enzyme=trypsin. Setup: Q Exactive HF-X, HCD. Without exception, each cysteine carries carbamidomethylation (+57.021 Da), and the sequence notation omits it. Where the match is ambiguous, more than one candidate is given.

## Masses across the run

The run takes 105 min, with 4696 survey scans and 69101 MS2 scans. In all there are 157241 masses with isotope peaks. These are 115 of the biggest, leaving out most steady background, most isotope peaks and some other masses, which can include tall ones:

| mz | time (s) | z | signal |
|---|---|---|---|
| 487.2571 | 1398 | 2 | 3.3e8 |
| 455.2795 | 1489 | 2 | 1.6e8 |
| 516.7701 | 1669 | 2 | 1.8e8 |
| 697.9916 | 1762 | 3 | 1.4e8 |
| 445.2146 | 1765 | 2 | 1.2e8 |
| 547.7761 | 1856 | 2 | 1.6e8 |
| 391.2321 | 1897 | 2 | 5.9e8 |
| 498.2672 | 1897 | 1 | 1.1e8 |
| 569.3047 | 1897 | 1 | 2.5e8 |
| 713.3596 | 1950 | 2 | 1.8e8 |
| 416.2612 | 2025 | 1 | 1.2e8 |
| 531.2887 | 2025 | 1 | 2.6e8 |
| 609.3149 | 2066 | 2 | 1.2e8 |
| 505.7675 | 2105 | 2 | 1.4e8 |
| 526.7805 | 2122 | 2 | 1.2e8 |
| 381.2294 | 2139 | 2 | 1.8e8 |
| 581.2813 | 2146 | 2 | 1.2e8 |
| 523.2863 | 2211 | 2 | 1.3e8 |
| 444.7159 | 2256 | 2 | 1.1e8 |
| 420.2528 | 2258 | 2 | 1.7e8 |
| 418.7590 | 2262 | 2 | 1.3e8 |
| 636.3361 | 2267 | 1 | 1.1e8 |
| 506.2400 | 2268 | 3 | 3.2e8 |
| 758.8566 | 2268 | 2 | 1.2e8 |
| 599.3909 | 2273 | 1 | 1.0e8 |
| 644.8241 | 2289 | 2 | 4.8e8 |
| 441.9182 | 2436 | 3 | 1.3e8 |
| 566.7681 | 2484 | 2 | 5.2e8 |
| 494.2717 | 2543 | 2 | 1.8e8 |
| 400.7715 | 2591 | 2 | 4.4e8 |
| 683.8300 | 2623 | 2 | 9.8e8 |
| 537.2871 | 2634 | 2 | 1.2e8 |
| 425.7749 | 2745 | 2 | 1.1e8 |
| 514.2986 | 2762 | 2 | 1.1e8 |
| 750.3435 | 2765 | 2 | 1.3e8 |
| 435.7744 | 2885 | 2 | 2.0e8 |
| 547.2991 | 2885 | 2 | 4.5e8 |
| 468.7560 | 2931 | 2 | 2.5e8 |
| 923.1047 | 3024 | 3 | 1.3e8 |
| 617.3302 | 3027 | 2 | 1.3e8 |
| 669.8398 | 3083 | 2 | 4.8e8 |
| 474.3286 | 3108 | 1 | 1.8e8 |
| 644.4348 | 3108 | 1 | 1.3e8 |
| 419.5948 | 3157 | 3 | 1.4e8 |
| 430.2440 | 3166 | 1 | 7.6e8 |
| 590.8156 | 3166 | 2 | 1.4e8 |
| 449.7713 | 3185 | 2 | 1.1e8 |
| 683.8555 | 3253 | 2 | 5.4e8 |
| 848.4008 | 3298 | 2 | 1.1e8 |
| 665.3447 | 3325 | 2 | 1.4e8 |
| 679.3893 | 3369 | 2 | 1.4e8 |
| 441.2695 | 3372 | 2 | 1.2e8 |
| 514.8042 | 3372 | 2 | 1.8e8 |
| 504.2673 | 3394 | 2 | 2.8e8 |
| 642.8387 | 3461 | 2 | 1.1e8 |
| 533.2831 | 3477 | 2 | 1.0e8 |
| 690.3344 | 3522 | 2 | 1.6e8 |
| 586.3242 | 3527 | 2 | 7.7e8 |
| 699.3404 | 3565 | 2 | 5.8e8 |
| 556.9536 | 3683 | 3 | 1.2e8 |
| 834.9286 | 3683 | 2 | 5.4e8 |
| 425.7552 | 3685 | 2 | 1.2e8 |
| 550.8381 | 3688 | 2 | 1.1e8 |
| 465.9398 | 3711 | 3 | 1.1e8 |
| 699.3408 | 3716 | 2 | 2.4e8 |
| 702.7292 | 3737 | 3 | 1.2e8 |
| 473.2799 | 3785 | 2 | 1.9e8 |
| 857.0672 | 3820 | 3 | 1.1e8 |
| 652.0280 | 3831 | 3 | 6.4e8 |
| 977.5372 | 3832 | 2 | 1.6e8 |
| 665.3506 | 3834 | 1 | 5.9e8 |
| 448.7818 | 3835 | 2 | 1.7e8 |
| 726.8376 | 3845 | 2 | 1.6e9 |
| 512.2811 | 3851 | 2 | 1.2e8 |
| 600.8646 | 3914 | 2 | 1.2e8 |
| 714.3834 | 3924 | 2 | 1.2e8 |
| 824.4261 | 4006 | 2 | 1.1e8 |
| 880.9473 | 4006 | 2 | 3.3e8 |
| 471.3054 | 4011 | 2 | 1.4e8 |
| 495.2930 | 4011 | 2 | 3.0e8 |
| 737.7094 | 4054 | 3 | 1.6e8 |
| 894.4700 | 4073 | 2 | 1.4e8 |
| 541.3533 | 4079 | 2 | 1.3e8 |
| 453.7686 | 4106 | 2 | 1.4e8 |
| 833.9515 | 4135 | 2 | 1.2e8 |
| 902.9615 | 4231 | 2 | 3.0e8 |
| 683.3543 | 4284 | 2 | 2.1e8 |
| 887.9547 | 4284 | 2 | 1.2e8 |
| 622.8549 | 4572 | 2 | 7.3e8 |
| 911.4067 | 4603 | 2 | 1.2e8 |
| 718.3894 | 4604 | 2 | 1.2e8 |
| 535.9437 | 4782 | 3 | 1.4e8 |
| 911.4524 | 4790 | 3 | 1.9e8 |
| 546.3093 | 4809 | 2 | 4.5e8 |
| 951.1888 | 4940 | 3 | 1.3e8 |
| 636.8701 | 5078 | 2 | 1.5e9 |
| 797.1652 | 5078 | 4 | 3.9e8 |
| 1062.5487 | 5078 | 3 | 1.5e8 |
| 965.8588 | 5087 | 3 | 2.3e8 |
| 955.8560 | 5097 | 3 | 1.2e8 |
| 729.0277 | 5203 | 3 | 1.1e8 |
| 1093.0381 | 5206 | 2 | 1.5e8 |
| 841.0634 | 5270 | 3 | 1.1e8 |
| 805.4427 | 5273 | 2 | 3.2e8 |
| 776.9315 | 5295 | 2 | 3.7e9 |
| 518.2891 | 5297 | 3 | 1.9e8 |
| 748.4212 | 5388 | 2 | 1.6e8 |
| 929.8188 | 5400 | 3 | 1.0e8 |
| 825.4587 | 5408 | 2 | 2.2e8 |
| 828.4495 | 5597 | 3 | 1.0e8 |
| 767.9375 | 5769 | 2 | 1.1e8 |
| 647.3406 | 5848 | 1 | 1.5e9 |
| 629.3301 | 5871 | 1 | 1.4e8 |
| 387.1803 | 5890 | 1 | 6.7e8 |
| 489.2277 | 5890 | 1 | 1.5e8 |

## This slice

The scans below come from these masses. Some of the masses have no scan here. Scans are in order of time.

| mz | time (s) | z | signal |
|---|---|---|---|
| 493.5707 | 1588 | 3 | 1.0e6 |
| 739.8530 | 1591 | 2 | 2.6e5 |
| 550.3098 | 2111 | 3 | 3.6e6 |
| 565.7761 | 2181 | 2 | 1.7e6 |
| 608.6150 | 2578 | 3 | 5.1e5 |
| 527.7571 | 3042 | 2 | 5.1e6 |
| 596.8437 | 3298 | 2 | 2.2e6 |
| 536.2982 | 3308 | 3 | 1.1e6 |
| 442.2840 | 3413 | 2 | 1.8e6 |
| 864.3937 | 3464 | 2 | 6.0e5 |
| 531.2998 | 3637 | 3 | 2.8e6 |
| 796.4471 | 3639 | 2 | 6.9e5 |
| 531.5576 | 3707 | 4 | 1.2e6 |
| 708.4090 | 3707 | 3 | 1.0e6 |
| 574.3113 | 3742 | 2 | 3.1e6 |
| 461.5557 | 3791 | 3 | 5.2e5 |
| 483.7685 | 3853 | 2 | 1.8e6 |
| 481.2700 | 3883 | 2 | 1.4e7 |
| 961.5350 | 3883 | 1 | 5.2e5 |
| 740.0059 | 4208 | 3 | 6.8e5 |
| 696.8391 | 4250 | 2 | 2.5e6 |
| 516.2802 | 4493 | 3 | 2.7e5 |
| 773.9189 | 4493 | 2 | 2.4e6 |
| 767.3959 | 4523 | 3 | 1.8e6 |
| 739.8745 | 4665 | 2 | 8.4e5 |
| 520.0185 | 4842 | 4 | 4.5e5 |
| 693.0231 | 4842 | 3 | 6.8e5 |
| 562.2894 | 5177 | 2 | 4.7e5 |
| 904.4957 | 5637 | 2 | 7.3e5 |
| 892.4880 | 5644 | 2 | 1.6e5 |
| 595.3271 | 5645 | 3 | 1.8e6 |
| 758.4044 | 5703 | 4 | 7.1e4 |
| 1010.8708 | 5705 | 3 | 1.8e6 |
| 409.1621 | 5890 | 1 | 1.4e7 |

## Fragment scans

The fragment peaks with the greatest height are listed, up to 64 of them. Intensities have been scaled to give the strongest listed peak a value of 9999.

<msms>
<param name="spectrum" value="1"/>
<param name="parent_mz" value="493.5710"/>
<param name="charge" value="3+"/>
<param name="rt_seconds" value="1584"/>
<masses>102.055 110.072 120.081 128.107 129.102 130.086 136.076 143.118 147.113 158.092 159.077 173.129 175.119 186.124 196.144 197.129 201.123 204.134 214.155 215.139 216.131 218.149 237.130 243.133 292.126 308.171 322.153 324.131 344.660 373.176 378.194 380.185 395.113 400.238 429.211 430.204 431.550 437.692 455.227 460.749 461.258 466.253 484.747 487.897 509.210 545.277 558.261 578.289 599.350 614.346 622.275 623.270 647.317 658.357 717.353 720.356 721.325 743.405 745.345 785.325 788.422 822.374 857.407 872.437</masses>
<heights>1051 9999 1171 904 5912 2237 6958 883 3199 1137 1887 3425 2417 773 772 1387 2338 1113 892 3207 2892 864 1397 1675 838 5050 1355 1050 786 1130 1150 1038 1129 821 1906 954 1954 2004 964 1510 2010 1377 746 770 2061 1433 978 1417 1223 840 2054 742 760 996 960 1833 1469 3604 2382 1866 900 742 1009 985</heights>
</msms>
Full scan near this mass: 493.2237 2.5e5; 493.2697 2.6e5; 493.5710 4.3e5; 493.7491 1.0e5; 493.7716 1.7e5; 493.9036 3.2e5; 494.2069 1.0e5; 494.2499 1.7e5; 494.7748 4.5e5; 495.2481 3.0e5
First choice: DAHNALHDVQSSGK, probability 0.99
Ion assignments:
- immonium H, 110.07
- y1-H2O, 129.10
- y1-NH3, 130.09
- y1, 147.11
- a2, 159.08
- y2-H2O, 186.12
- y2, 204.13
- b3, 324.13
- y4, 378.19
- b7++, 380.19
- y8++, 429.21
- y12+++, 431.55
- b8++, 437.69
- y13+++, 455.23
- parent-NH3+++, 487.90
- b5, 509.21
- y11++, 578.29
- y7, 720.36
- y8, 857.41

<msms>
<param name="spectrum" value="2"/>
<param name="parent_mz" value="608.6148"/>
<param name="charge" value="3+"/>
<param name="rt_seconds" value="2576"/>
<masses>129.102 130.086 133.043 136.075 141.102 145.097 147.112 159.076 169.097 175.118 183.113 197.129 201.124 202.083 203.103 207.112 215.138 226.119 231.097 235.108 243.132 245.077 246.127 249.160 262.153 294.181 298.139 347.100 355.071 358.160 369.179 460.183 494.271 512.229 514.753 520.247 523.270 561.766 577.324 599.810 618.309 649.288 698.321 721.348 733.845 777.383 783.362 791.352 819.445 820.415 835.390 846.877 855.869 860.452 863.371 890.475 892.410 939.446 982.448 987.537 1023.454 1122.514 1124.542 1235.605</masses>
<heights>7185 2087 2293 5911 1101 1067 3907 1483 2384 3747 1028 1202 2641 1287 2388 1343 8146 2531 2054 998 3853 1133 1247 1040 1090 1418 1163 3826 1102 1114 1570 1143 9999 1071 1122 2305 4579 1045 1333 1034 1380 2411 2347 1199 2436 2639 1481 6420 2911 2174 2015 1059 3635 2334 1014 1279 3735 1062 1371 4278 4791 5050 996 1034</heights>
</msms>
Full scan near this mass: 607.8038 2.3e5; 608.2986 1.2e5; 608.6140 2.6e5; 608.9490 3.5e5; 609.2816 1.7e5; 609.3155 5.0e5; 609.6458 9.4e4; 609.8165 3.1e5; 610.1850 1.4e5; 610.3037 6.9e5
First choice: IEDACIVMDKESGNSR, probability 0.99
Ion assignments:
- immonium C(cam), 133.04
- y1, 175.12
- a2, 215.14
- b2, 243.13
- y2, 262.15
- int. DAC, 347.10
- b3, 358.16
- int. DACI, 460.18
- y9++, 512.23
- y5, 520.25
- y10++, 561.77
- y11++, 618.31
- y6, 649.29
- y12++, 698.32
- y13++, 733.85
- y7, 777.38
- b7-H2O, 783.36
- y14++, 791.35
- y15-H2O++, 846.88
- y15++, 855.87
- y8, 892.41
- y9, 1023.45
- y10, 1122.51
- y11, 1235.61

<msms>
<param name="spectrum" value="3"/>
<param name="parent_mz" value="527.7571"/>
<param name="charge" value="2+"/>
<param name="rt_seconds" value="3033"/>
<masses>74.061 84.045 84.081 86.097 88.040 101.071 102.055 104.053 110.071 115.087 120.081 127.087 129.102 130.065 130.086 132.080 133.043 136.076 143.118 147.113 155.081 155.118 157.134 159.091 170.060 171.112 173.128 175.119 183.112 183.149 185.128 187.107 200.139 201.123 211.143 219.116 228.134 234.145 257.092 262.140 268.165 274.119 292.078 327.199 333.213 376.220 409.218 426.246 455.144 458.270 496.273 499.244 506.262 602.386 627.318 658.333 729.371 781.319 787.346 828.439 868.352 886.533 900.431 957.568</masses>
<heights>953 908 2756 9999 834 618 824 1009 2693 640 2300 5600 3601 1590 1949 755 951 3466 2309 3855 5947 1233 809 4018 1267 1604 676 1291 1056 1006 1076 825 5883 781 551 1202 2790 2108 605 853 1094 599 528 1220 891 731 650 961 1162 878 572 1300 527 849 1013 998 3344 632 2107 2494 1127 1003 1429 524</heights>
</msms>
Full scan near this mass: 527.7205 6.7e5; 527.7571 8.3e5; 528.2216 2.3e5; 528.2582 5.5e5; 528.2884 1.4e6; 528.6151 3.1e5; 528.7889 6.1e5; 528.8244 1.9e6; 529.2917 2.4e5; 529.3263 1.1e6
First choice: GPLCMYVSK, probability 0.99
Ion assignments:
- immonium K-NH3, 84.08
- immonium L/I, 86.10
- immonium M, 104.05
- a2, 127.09
- y1-H2O, 129.10
- y1-NH3, 130.09
- immonium C(cam), 133.04
- immonium Y, 136.08
- y1, 147.11
- b2, 155.08
- y2, 234.15
- b3, 268.17
- y3, 333.21
- int. CMY, 455.14
- y4, 496.27
- y8++, 499.24
- y5, 627.32
- y6, 787.35
- y7, 900.43

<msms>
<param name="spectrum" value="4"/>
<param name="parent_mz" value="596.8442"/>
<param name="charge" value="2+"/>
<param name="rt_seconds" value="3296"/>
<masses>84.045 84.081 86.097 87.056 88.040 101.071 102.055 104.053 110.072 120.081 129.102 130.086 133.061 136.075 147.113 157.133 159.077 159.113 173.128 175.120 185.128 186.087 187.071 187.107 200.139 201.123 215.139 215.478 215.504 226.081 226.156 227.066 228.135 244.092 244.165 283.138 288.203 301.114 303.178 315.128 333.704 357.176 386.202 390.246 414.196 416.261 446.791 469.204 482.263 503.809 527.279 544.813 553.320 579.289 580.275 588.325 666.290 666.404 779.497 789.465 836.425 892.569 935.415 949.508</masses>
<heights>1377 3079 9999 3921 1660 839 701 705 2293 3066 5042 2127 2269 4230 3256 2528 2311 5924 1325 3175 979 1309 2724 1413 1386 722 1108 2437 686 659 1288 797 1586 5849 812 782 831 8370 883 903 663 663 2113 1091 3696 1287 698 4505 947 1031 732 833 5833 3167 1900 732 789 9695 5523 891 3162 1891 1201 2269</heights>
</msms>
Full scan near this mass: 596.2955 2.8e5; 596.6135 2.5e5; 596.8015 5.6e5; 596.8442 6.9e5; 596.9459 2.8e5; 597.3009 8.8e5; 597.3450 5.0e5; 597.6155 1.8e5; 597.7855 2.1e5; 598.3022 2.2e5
First choice: DANLILHQLR, probability 0.99
Ion assignments:
- immonium Q-NH3, 84.05
- immonium L/I, 86.10
- immonium N, 87.06
- a1, 88.04
- immonium Q, 101.07
- immonium H, 110.07
- a2, 159.08
- y1, 175.12
- int. AN, 186.09
- b2, 187.07
- int. NL-CO, 200.14
- int. NL, 228.14
- y2, 288.20
- b3, 301.11
- y5++, 333.70
- a4, 386.20
- y6++, 390.25
- b4, 414.20
- y3, 416.26
- y7++, 446.79
- y8++, 503.81
- b5, 527.28
- y4, 553.32
- parent-NH3++, 588.33
- y5, 666.40
- y6, 779.50
- y7, 892.57

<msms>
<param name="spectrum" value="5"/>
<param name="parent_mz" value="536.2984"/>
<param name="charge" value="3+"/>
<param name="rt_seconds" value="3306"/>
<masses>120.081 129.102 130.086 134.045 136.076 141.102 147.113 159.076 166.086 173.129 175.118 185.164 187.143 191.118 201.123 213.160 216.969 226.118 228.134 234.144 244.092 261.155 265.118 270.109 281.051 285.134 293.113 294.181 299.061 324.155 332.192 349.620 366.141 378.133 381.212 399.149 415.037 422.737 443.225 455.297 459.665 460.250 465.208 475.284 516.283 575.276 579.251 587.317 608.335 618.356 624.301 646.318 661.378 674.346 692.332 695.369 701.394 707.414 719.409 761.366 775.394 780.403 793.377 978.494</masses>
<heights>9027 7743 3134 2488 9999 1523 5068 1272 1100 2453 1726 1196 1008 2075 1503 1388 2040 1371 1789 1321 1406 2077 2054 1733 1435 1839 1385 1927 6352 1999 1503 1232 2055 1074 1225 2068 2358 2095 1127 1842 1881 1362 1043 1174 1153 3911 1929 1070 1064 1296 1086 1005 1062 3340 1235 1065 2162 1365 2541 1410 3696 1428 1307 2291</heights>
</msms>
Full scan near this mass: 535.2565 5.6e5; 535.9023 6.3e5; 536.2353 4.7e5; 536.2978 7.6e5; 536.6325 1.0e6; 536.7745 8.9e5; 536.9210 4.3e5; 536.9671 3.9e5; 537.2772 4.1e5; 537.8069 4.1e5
First choice: K[+14.0157]VNVYTLTVDQANK, probability 0.65
Ion assignments:
- y1-H2O, 129.10
- y1-NH3, 130.09
- immonium Y, 136.08
- y1, 147.11
- y2, 261.16
- y3, 332.19
- y4-NH3, 443.23
- b4, 455.30
- y4, 460.25
- y5, 575.28
- b5, 618.36
- y6, 674.35
- b6-H2O, 701.39
- b6, 719.41
- y7, 775.39

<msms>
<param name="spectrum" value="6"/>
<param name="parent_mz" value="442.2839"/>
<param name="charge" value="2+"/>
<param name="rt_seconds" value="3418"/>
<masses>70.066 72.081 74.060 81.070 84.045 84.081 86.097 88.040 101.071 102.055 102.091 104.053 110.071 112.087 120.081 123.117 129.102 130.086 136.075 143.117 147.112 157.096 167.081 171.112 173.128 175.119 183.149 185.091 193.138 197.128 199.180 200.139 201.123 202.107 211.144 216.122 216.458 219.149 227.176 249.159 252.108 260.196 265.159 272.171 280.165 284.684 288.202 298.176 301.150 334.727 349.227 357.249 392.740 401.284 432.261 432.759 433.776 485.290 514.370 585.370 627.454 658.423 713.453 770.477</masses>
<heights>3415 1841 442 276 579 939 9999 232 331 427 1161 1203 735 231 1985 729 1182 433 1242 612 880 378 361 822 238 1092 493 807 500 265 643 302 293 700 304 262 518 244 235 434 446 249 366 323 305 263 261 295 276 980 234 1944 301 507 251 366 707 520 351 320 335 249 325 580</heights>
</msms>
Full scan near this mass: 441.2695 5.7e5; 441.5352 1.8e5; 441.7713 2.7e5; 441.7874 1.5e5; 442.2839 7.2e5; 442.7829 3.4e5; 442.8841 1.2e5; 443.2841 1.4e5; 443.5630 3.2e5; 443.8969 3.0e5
First choice: LGGSVIPLK, probability 0.65
Ion assignments:
- immonium P, 70.07
- immonium V, 72.08
- immonium K-NH3, 84.08
- immonium L/I, 86.10
- y1-H2O, 129.10
- y1-NH3, 130.09
- a2, 143.12
- y1, 147.11
- b2, 171.11
- int. IP-CO, 183.15
- a3, 200.14
- int. IP, 211.14
- y2, 260.20
- int. GGSV, 301.15
- y3, 357.25
- y7, 713.45
- y8, 770.48

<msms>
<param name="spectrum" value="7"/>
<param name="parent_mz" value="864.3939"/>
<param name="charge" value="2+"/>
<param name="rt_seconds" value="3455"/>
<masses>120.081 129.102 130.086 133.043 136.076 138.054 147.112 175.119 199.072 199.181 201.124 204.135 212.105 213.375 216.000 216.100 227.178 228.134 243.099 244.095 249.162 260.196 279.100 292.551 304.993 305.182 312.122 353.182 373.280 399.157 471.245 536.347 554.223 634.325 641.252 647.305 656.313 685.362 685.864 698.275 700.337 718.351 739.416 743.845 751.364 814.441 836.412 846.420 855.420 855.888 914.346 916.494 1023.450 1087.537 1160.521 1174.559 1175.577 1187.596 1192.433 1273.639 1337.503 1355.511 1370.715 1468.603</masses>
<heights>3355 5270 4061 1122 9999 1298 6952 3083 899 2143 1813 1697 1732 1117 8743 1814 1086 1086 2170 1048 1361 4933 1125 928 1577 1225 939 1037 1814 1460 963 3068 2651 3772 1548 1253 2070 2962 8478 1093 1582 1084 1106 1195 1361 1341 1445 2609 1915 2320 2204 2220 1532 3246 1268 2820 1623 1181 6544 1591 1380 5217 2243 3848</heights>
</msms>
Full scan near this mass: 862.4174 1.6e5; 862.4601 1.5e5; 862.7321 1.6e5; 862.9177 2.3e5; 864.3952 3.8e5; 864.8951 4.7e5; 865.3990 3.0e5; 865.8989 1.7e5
First choice: [+42.0106]-AESSHSGTDYDYLIK, probability 0.99
Ion assignments:
- y1-H2O, 129.10
- y1-NH3, 130.09
- immonium Y, 136.08
- y1, 147.11
- int. LI-CO, 199.18
- int. LI, 227.18
- b2, 243.10
- y2, 260.20
- int. DY, 279.10
- b3-H2O, 312.12
- y3, 373.28
- b4-H2O, 399.16
- y4, 536.35
- b5, 554.22
- b6, 641.25
- y11-H2O++, 647.31
- y11++, 656.31
- b7, 698.28
- y6, 814.44
- parent-NH3++, 855.89
- b9, 914.35
- y9, 1087.54
- y10, 1174.56
- b11, 1192.43
- b12-H2O, 1337.50
- b12, 1355.51
- b13, 1468.60

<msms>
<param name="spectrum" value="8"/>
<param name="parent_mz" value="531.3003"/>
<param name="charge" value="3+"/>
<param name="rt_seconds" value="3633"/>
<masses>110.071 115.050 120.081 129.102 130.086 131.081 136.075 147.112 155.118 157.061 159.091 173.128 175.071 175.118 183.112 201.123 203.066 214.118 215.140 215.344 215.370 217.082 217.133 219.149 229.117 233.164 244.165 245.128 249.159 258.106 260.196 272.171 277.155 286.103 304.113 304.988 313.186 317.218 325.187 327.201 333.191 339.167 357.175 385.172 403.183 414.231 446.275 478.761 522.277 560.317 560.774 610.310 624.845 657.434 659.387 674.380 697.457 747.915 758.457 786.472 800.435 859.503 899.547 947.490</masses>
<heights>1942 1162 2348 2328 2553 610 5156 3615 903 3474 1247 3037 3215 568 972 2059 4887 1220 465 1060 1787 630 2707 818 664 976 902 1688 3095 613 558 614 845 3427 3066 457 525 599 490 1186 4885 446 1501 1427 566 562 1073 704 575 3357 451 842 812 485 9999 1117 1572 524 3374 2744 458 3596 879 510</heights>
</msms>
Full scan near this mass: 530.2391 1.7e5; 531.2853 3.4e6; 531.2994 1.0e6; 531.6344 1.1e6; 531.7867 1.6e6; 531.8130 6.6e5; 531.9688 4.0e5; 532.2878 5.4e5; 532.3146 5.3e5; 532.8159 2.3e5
First choice: PFVEEGVHPQVIIK, probability 0.99
Ion assignments:
- immonium H, 110.07
- immonium F, 120.08
- y1-H2O, 129.10
- y1-NH3, 130.09
- y1, 147.11
- a2, 217.13
- b2, 245.13
- y2, 260.20
- b10++, 560.77
- b11++, 610.31
- y11++, 624.85
- y12++, 674.38
- y6, 697.46
- y13++, 747.92

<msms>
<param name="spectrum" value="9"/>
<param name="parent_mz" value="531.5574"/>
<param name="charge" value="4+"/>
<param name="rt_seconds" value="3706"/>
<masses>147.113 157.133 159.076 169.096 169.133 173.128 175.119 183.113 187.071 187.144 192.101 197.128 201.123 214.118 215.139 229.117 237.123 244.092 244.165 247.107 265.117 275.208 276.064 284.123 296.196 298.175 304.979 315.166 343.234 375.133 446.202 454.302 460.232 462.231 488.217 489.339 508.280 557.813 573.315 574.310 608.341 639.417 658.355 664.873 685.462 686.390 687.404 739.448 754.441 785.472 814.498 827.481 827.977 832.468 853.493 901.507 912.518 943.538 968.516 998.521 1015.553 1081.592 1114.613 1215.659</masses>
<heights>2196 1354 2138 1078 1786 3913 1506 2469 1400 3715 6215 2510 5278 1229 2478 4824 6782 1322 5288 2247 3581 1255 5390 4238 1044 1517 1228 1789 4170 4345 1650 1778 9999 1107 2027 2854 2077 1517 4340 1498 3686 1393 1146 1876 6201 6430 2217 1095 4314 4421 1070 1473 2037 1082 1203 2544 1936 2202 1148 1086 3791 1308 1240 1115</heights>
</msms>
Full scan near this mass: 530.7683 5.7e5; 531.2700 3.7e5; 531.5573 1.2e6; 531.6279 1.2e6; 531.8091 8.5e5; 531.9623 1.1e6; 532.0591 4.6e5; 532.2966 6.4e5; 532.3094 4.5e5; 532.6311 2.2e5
First choice: LDAGLLRPGSTVEEPVTIKK, probability 0.99
Ion assignments:
- y1, 147.11
- a2, 201.12
- b2, 229.12
- int. DAG, 244.09
- y2, 275.21
- int. PVT, 298.18
- y6++, 343.23
- y4, 489.34
- y6, 685.46
- b7, 739.45
- y7, 814.50
- y15++, 827.48
- y15++ iso1, 827.98
- y17++, 912.52
- y8, 943.54
- b11, 1081.59

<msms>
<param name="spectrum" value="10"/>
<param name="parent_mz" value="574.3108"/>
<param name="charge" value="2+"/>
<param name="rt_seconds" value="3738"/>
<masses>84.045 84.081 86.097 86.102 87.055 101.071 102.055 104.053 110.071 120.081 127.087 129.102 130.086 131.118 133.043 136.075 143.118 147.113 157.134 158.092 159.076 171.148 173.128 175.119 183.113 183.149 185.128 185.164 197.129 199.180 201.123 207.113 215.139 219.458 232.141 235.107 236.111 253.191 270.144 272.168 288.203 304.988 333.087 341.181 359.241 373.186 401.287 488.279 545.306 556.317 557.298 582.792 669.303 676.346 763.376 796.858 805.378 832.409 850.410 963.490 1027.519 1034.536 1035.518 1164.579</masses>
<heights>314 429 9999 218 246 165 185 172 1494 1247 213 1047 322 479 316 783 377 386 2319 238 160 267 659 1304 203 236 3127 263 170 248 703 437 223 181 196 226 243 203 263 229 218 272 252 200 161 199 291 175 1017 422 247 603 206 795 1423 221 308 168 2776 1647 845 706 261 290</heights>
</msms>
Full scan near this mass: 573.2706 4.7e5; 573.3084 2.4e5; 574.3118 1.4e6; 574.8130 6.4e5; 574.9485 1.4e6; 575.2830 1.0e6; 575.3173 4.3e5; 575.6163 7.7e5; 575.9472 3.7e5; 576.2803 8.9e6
First choice: IALSSMGEALR, probability 0.99
Ion assignments:
- immonium E-H2O, 84.05
- immonium L/I, 86.10
- immonium E, 102.06
- immonium M, 104.05
- a2, 157.13
- y1-NH3, 158.09
- int. LS-CO, 173.13
- y1, 175.12
- int. LS-H2O, 183.11
- b2, 185.13
- int. LS, 201.12
- y2, 288.20
- y3, 359.24
- y7-H2O++, 373.19
- y4, 488.28
- y5, 545.31
- y6, 676.35
- y7, 763.38
- y8-H2O, 832.41
- y8, 850.41
- y9, 963.49
- y10, 1034.54

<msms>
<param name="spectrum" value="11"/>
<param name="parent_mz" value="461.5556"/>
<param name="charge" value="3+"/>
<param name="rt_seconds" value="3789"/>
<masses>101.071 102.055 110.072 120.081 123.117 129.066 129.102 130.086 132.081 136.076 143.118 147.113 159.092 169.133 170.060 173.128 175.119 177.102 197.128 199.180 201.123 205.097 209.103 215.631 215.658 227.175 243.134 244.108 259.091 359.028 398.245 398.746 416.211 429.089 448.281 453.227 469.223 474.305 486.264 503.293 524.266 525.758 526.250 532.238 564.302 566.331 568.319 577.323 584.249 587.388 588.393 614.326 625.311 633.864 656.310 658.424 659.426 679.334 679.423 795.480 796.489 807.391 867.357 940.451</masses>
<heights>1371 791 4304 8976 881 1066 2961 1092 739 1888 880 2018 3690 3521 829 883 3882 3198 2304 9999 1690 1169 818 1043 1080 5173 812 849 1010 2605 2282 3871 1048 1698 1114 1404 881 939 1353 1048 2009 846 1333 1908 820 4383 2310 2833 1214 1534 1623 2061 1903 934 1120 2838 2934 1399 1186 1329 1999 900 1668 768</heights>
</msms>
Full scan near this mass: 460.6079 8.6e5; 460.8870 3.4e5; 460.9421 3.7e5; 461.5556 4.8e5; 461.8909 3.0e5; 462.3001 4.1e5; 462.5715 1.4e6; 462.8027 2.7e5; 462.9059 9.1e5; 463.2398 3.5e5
First choice: AGWQDLKDYMR, probability 0.90
Ion assignments:
- a2, 101.07
- b2, 129.07
- immonium Y, 136.08
- immonium W, 159.09
- y1, 175.12
- y3, 469.22
- y8-H2O++, 525.76
- y8-NH3++, 526.25
- y4, 584.25
- y10++, 656.31
- y7, 940.45

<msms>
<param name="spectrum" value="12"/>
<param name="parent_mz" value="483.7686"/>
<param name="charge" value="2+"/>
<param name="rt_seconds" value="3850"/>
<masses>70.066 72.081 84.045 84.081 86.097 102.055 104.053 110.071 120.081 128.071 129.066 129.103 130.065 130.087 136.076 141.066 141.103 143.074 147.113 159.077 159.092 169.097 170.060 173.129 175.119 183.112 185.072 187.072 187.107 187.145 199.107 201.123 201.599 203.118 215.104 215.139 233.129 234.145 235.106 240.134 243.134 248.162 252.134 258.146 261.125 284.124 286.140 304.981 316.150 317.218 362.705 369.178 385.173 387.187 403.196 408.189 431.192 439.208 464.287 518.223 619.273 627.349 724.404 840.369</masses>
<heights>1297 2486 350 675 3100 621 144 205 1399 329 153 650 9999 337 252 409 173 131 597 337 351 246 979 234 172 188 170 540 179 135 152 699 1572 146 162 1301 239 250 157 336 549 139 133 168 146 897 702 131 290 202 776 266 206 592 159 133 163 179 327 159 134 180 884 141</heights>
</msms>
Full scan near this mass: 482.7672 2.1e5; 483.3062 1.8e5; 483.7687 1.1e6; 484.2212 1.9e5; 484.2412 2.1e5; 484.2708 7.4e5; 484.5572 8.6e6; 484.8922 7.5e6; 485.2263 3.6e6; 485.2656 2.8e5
First choice: LEPYFGLK, probability 0.80
Ion assignments:
- immonium P, 70.07
- immonium E-H2O, 84.05
- immonium K-NH3, 84.08
- immonium L/I, 86.10
- immonium E, 102.06
- immonium F, 120.08
- y1-H2O, 129.10
- y1-NH3, 130.09
- immonium Y, 136.08
- y1, 147.11
- a2, 215.14
- b2, 243.13
- y3, 317.22
- y6++, 362.71
- int. PYF, 408.19
- y4, 464.29
- y5, 627.35
- y6, 724.40

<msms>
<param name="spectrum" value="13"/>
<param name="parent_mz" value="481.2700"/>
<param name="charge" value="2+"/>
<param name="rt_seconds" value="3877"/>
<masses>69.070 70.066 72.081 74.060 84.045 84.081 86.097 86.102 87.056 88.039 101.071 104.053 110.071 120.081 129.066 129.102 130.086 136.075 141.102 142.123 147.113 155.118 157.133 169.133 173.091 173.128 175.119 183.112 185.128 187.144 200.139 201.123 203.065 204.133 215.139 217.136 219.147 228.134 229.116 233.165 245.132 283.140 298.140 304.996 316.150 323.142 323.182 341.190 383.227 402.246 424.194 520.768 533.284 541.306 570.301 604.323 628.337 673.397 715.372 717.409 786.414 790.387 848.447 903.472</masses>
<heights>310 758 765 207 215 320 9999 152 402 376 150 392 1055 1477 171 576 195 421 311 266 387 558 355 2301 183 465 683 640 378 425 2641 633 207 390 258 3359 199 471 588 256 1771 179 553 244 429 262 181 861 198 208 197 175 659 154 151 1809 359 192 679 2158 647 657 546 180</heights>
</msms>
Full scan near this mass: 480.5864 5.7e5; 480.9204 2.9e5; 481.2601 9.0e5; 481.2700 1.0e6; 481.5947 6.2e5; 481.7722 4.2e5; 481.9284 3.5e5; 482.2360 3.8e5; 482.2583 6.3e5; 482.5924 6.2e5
First choice: IMIAMLNR, probability 0.99
Ion assignments:
- immonium L/I, 86.10
- immonium N, 87.06
- immonium M, 104.05
- int. IA-CO, 157.13
- y1, 175.12
- int. IA, 185.13
- int. LN-CO, 200.14
- a2, 217.14
- int. LN, 228.13
- b2, 245.13
- y3, 402.25
- y4, 533.28
- y5, 604.32
- y6, 717.41
- y7, 848.45

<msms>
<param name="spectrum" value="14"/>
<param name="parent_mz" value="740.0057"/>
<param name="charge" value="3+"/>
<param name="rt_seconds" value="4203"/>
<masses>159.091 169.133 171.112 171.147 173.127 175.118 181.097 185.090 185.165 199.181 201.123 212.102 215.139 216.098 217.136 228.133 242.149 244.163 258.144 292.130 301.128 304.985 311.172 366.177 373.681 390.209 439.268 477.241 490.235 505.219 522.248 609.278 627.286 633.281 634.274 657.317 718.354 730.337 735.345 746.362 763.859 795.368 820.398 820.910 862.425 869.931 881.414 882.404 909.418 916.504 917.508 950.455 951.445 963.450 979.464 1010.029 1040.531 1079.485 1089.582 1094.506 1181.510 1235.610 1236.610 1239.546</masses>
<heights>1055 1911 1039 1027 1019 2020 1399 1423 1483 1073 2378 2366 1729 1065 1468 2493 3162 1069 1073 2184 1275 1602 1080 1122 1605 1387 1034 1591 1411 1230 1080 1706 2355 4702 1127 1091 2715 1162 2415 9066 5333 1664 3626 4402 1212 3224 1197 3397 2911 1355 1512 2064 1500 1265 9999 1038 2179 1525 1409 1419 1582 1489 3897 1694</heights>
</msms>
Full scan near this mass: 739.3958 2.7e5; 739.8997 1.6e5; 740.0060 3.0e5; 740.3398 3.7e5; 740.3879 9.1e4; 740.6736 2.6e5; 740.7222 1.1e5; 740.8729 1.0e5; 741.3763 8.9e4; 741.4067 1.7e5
First choice: HYGFQLYQSDPSGNFSGWK, probability 0.99
Ion assignments:
- immonium W, 159.09
- int. FSG, 292.13
- b2, 301.13
- b6++, 373.68
- y3, 390.21
- y4, 477.24
- y9++, 490.24
- b4, 505.22
- b5, 633.28
- b6, 746.36
- y7, 795.37
- y8, 882.40
- b7, 909.42
- y17-H2O++, 950.46
- y9, 979.46
- y10, 1094.51
- y11, 1181.51
- b10, 1239.55

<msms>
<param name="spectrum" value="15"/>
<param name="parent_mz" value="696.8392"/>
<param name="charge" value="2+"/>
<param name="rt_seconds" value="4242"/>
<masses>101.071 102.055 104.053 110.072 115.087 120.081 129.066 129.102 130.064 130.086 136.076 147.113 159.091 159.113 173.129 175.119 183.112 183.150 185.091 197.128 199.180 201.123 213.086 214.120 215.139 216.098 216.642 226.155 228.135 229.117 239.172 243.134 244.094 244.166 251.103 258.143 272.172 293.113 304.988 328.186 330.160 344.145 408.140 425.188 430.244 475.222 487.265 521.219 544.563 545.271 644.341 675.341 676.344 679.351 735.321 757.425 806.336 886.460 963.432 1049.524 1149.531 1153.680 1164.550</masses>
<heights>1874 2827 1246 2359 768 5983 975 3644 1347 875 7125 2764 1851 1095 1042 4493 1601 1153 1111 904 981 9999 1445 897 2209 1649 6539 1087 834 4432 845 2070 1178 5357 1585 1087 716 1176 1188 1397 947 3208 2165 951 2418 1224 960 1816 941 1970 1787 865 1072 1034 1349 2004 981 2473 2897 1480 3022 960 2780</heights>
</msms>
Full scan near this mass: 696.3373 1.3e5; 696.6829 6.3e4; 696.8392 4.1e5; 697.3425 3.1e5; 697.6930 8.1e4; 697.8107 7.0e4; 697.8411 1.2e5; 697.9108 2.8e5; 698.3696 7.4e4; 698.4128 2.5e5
First choice: VEDYELVDWPK, probability 0.99
Ion assignments:
- immonium E, 102.06
- y1-H2O, 129.10
- y1-NH3, 130.09
- immonium Y, 136.08
- y1, 147.11
- immonium W, 159.09
- a2, 201.12
- int. EL-CO, 215.14
- y2-H2O, 226.16
- b2, 229.12
- int. EL, 243.13
- y2, 244.17
- int. YE, 293.11
- int. LVD, 328.19
- b3, 344.15
- int. EDY, 408.14
- y3, 430.24
- int. DYEL, 521.22
- y4, 545.27
- y5, 644.34
- y6, 757.43
- y7, 886.46
- b8, 963.43
- y8, 1049.52
- y9, 1164.55

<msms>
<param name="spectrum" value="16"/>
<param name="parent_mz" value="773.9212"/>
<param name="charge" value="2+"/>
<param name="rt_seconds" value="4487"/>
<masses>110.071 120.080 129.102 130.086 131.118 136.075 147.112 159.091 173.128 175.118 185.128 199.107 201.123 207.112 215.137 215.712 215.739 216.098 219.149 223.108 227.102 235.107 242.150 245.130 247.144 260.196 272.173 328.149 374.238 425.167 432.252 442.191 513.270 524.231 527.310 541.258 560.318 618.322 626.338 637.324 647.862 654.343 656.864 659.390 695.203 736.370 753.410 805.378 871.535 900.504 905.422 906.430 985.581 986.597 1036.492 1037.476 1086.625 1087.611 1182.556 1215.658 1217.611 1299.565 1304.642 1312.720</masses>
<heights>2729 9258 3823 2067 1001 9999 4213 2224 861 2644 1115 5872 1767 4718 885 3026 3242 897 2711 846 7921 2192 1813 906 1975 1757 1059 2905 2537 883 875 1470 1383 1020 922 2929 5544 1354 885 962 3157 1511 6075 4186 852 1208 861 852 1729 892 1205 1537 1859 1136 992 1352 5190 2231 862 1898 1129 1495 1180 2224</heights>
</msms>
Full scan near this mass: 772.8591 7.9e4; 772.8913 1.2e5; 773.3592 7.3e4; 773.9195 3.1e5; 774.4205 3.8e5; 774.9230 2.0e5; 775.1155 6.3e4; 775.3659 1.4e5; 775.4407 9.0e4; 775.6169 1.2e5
First choice: YAPETNVIVWNIK, probability 0.99
Ion assignments:
- y1-H2O, 129.10
- y1-NH3, 130.09
- immonium Y, 136.08
- y1, 147.11
- immonium W, 159.09
- int. PE-CO, 199.11
- a2, 207.11
- int. TN, 216.10
- int. PE, 227.10
- b2, 235.11
- y2, 260.20
- int. PET, 328.15
- y3, 374.24
- int. PETN, 442.19
- int. PETNV, 541.26
- y4, 560.32
- y11-H2O++, 647.86
- int. PETNVI, 654.34
- y11++, 656.86
- y5, 659.39
- y7, 871.54
- y8, 985.58
- y9, 1086.63
- y11, 1312.72

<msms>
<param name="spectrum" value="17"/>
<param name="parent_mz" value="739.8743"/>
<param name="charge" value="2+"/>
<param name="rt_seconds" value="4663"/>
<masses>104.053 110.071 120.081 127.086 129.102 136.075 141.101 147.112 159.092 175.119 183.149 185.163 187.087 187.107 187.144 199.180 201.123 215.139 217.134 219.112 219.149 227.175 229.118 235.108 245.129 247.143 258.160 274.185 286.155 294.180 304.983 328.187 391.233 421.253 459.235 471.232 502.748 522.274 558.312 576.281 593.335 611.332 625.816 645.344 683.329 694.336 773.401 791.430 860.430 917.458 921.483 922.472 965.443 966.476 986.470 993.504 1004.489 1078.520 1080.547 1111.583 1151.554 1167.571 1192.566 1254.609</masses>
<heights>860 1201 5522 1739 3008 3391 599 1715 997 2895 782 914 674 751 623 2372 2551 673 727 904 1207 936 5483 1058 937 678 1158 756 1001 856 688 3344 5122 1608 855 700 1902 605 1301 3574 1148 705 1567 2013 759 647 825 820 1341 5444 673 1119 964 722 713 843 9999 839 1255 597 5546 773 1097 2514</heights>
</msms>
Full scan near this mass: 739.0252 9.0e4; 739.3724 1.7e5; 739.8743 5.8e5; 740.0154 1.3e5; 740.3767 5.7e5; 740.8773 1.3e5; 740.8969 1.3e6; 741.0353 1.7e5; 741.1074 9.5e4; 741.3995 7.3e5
First choice: LDVFSGSQSHFVR, probability 0.99
Ion assignments:
- immonium H, 110.07
- immonium F, 120.08
- y1, 175.12
- a2, 201.12
- int. VF-CO, 219.15
- b2, 229.12
- int. FS, 235.11
- int. VF, 247.14
- y2, 274.19
- b3, 328.19
- y3, 421.25
- y8++, 459.24
- int. SHFV, 471.23
- y9++, 502.75
- y4, 558.31
- y10++, 576.28
- y11++, 625.82
- y5, 645.34
- y12++, 683.33
- y6, 773.40
- y7, 860.43
- y8, 917.46
- y9-H2O, 986.47
- y9, 1004.49
- y10, 1151.55

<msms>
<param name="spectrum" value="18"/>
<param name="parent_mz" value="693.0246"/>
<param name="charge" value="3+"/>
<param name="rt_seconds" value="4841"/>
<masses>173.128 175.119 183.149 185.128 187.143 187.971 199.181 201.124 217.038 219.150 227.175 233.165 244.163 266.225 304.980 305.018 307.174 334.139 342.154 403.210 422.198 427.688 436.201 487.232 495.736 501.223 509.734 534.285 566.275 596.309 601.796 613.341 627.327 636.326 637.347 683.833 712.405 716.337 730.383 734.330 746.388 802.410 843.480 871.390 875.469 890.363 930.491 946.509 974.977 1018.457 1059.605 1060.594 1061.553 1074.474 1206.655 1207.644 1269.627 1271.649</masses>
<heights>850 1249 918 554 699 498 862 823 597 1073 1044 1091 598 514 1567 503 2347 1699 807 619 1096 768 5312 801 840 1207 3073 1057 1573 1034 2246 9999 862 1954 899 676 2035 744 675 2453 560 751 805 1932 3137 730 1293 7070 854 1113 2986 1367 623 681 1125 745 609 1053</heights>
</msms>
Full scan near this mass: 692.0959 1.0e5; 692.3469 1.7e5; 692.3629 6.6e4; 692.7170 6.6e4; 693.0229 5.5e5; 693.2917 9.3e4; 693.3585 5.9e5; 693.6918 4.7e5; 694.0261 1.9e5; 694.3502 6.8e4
First choice: KDEDVFHFIAYVPINNR, probability 0.99
Ion assignments:
- y1, 175.12
- int. IA, 185.13
- y5++, 307.17
- y3, 403.21
- b7-NH3++, 427.69
- b7++, 436.20
- b8-NH3++, 501.22
- b8++, 509.73
- b9++, 566.28
- y5-NH3, 596.31
- b10++, 601.80
- y5, 613.34
- y6, 712.41
- b6, 734.33
- b7, 871.39
- y7, 875.47
- y8, 946.51
- y16++, 974.98
- b8, 1018.46
- y9, 1059.61
- y10, 1206.66

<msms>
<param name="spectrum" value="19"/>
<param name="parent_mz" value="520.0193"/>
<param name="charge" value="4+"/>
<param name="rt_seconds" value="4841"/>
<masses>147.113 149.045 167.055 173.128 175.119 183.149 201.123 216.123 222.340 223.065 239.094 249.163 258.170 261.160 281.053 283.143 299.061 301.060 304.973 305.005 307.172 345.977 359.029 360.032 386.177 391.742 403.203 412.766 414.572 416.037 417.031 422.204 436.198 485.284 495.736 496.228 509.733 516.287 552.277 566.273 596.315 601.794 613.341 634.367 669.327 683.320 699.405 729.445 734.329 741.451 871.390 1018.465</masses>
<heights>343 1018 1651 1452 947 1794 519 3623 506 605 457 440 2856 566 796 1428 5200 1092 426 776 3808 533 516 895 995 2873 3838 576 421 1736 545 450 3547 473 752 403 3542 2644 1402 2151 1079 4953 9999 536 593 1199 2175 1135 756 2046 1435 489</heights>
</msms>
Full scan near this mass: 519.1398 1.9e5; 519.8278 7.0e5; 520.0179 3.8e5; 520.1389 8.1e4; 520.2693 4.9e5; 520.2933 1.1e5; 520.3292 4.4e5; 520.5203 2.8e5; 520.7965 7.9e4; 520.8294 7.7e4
The same neutral mass as scan 18, in a different charge state and at about the same time. Shared peaks include that scan's b8, b8++, b9++, b10++, y1, y3, y5 and y5++.
First choice: KDEDVFHFIAYVPINNR, probability 0.99
Ion assignments:
- y1, 175.12
- int. FI, 261.16
- y5++, 307.17
- y3-NH3, 386.18
- y3, 403.20
- b7++, 436.20
- b8++, 509.73
- y4, 516.29
- b9++, 566.27
- y5-NH3, 596.32
- b10++, 601.79
- y5, 613.34
- b11++, 683.32
- b6, 734.33
- b7, 871.39
- b8, 1018.47

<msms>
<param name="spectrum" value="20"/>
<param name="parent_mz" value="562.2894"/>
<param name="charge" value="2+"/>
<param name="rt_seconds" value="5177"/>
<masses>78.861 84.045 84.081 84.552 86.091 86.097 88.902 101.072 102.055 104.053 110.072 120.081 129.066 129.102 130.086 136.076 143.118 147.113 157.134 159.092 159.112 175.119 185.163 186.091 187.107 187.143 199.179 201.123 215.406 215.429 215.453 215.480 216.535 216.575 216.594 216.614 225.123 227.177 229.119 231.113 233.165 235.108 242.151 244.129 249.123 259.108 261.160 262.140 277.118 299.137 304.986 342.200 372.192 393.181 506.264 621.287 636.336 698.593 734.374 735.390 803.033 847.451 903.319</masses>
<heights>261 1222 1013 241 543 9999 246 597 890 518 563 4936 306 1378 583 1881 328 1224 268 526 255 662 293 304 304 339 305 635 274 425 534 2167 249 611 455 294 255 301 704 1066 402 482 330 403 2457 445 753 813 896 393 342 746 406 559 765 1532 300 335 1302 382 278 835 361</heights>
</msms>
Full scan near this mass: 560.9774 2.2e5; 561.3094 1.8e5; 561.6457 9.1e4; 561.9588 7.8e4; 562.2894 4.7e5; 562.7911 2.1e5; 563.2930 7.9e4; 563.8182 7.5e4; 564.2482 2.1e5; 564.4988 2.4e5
First choice: EFLLDLMDK, probability 0.99
Ion assignments:
- immonium E-H2O, 84.05
- immonium K-NH3, 84.08
- immonium L/I, 86.10
- a1, 102.06
- immonium M, 104.05
- immonium F, 120.08
- y1-H2O, 129.10
- y1-NH3, 130.09
- y1, 147.11
- int. LL-CO, 199.18
- int. LD-CO, 201.12
- int. LL, 227.18
- int. LD, 229.12
- int. FL-CO, 233.17
- y2-H2O, 244.13
- a2, 249.12
- b2-H2O, 259.11
- int. FL, 261.16
- y2, 262.14
- b2, 277.12
- int. LLD, 342.20
- b3-H2O, 372.19
- y3, 393.18
- y4, 506.26
- y5, 621.29
- y6, 734.37
- y7, 847.45

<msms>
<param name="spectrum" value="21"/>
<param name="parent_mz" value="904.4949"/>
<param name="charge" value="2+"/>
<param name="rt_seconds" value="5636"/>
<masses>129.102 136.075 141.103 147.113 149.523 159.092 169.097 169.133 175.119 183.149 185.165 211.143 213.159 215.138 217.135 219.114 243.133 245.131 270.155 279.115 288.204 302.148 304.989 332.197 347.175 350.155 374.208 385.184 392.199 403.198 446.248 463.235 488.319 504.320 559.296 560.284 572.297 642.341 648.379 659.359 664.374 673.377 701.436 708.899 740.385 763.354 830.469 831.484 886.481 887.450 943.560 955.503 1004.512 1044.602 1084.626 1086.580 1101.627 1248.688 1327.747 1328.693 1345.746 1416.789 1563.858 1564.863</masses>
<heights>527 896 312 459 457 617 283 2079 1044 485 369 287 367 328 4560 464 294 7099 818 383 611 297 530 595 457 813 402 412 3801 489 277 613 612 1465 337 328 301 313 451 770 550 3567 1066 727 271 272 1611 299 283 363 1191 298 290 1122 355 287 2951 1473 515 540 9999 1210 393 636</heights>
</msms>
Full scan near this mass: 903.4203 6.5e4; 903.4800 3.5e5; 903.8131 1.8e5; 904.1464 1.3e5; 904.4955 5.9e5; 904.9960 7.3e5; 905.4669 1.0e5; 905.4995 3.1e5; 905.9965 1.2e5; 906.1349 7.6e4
First choice: LMFAPFGTIENVTVLR, probability 0.99
Ion assignments:
- int. AP-CO, 141.10
- int. AP, 169.10
- y1, 175.12
- int. VL-CO, 185.17
- int. VL, 213.16
- int. TI, 215.14
- a2, 217.14
- int. FA, 219.11
- int. IE, 243.13
- b2, 245.13
- int. MF, 279.12
- y2, 288.20
- int. PFG, 302.15
- int. MFA, 350.16
- b3, 392.20
- int. PFGT, 403.20
- b4, 463.24
- y4, 488.32
- b5, 560.28
- y12-H2O++, 664.37
- y12++, 673.38
- y6, 701.44
- y13++, 708.90
- y7, 830.47
- y8, 943.56
- y9, 1044.60
- y10, 1101.63
- y11, 1248.69
- y12-H2O, 1327.75
- y12, 1345.75
- y13, 1416.79
- y14, 1563.86
- y14 iso1, 1564.86

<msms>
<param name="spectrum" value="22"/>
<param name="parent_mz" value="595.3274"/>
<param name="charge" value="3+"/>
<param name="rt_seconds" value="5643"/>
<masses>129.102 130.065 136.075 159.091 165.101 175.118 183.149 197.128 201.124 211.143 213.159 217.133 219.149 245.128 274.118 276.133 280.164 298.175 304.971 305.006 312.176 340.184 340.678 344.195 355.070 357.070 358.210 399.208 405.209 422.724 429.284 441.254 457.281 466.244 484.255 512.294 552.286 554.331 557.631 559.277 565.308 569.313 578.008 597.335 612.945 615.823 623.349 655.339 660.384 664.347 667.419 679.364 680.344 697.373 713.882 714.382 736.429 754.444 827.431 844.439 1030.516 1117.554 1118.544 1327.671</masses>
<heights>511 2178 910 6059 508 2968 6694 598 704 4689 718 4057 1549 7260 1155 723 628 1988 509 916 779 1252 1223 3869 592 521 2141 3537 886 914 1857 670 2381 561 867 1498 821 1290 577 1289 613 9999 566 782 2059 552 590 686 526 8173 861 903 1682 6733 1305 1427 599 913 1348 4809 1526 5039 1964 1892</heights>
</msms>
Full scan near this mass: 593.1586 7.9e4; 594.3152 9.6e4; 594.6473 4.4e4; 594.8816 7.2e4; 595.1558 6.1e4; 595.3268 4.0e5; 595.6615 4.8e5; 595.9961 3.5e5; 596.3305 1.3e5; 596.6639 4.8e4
First choice: LPFVPISWFQGLSHR, probability 0.98
Ion assignments:
- immonium W, 159.09
- y1, 175.12
- a2, 183.15
- int. VP, 197.13
- int. IS, 201.12
- b2, 211.14
- int. PF-CO, 217.13
- int. PF, 245.13
- int. SW, 274.12
- int. FQ, 276.13
- int. PIS-H2O, 280.16
- int. PIS, 298.18
- y2, 312.18
- y6-H2O++, 340.18
- y6-NH3++, 340.68
- int. PFV, 344.20
- b3, 358.21
- y3, 399.21
- y7++, 422.72
- a4, 429.28
- b4, 457.28
- int. PISW, 484.26
- y4, 512.29
- y5-NH3, 552.29
- b5, 554.33
- y14+++, 557.63
- y9++, 559.28
- y5, 569.31
- y10++, 615.82
- y11-H2O++, 655.34
- y11++, 664.35
- b6, 667.42
- y6-H2O, 679.36
- y6-NH3, 680.34
- y6, 697.37
- y12++, 713.88
- y12++ iso1, 714.38
- b7-H2O, 736.43
- b7, 754.44
- y7, 844.44
- y8, 1030.52
- y9, 1117.55

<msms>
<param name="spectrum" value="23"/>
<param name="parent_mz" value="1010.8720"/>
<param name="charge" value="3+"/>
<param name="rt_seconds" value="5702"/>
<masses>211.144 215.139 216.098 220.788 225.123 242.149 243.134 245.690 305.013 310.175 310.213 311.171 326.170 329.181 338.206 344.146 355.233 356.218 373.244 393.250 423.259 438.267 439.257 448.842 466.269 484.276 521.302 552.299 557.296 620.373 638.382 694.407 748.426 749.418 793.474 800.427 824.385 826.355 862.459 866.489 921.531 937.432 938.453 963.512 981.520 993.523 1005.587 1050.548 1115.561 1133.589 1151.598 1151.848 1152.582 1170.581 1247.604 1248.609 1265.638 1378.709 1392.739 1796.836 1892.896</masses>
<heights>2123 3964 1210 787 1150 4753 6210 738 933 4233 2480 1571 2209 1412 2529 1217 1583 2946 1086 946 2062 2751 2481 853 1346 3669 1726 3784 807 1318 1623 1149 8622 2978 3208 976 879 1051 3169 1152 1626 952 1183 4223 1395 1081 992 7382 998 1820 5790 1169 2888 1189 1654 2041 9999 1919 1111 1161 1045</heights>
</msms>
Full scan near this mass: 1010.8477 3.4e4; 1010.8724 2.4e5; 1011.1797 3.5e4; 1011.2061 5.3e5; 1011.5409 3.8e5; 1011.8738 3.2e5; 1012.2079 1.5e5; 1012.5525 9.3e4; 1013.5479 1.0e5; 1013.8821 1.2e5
First choice: ELLQPLVQTVLDDSTLNTSTNPVEIYK, probability 0.99
Ion assignments:
- int. PL, 211.14
- a2, 215.14
- int. NT, 216.10
- b2-H2O, 225.12
- int. LQ, 242.15
- b2, 243.13
- y2, 310.18
- int. PLV, 310.21
- int. NPV, 311.17
- int. PVE, 326.17
- int. VQT, 329.18
- b3-H2O, 338.21
- int. LDD, 344.15
- int. LLQ, 355.23
- b3, 356.22
- y3, 423.26
- int. QPLV, 438.27
- b4-H2O, 466.27
- b4, 484.28
- y4, 552.30
- int. PLVQTV, 638.38
- b6, 694.41
- y6, 748.43
- b7, 793.47
- y7, 862.46
- b8, 921.53
- y8, 963.51
- y9, 1050.55
- y10-H2O, 1133.59
- y10, 1151.60
- y11-H2O, 1247.60
- y11-NH3, 1248.61
- y11, 1265.64
- y12, 1378.71
- y16, 1796.84
- y17-NH3, 1892.90

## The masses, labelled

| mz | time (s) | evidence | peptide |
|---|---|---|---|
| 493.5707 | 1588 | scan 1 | DAHNALHDVQSSGK |
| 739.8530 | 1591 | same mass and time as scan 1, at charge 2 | DAHNALHDVQSSGK |
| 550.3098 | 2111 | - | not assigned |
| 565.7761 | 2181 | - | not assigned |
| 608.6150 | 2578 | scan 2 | IEDACIVMDKESGNSR |
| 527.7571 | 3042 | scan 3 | GPLCMYVSK |
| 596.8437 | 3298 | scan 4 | DANLILHQLR |
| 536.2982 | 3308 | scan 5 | K[+14.0157]VNVYTLTVDQANK (uncertain) |
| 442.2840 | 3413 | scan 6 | LGGSVIPLK (uncertain) |
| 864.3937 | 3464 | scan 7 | [+42.0106]-AESSHSGTDYDYLIK |
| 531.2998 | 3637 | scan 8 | PFVEEGVHPQVIIK |
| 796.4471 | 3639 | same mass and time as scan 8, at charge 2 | PFVEEGVHPQVIIK |
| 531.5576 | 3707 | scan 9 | LDAGLLRPGSTVEEPVTIKK |
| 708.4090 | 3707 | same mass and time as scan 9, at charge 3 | LDAGLLRPGSTVEEPVTIKK |
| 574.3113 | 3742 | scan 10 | IALSSMGEALR |
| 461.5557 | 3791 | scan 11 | AGWQDLKDYMR |
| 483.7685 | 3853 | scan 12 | LEPYFGLK (uncertain) |
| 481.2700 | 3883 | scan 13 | IMIAMLNR |
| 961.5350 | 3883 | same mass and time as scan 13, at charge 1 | IMIAMLNR |
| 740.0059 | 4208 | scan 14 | HYGFQLYQSDPSGNFSGWK |
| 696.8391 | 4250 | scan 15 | VEDYELVDWPK |
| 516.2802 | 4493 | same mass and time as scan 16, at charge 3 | YAPETNVIVWNIK |
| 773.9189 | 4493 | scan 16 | YAPETNVIVWNIK |
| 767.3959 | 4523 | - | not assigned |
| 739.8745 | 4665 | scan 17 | LDVFSGSQSHFVR |
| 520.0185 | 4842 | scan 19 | KDEDVFHFIAYVPINNR |
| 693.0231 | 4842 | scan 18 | KDEDVFHFIAYVPINNR |
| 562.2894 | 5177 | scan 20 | EFLLDLMDK |
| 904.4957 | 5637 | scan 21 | LMFAPFGTIENVTVLR |
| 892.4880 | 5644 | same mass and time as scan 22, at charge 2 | LPFVPISWFQGLSHR |
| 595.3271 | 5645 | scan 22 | LPFVPISWFQGLSHR |
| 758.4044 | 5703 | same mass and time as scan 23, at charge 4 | ELLQPLVQTVLDDSTLNTSTNPVEIYK |
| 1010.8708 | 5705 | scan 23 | ELLQPLVQTVLDDSTLNTSTNPVEIYK |
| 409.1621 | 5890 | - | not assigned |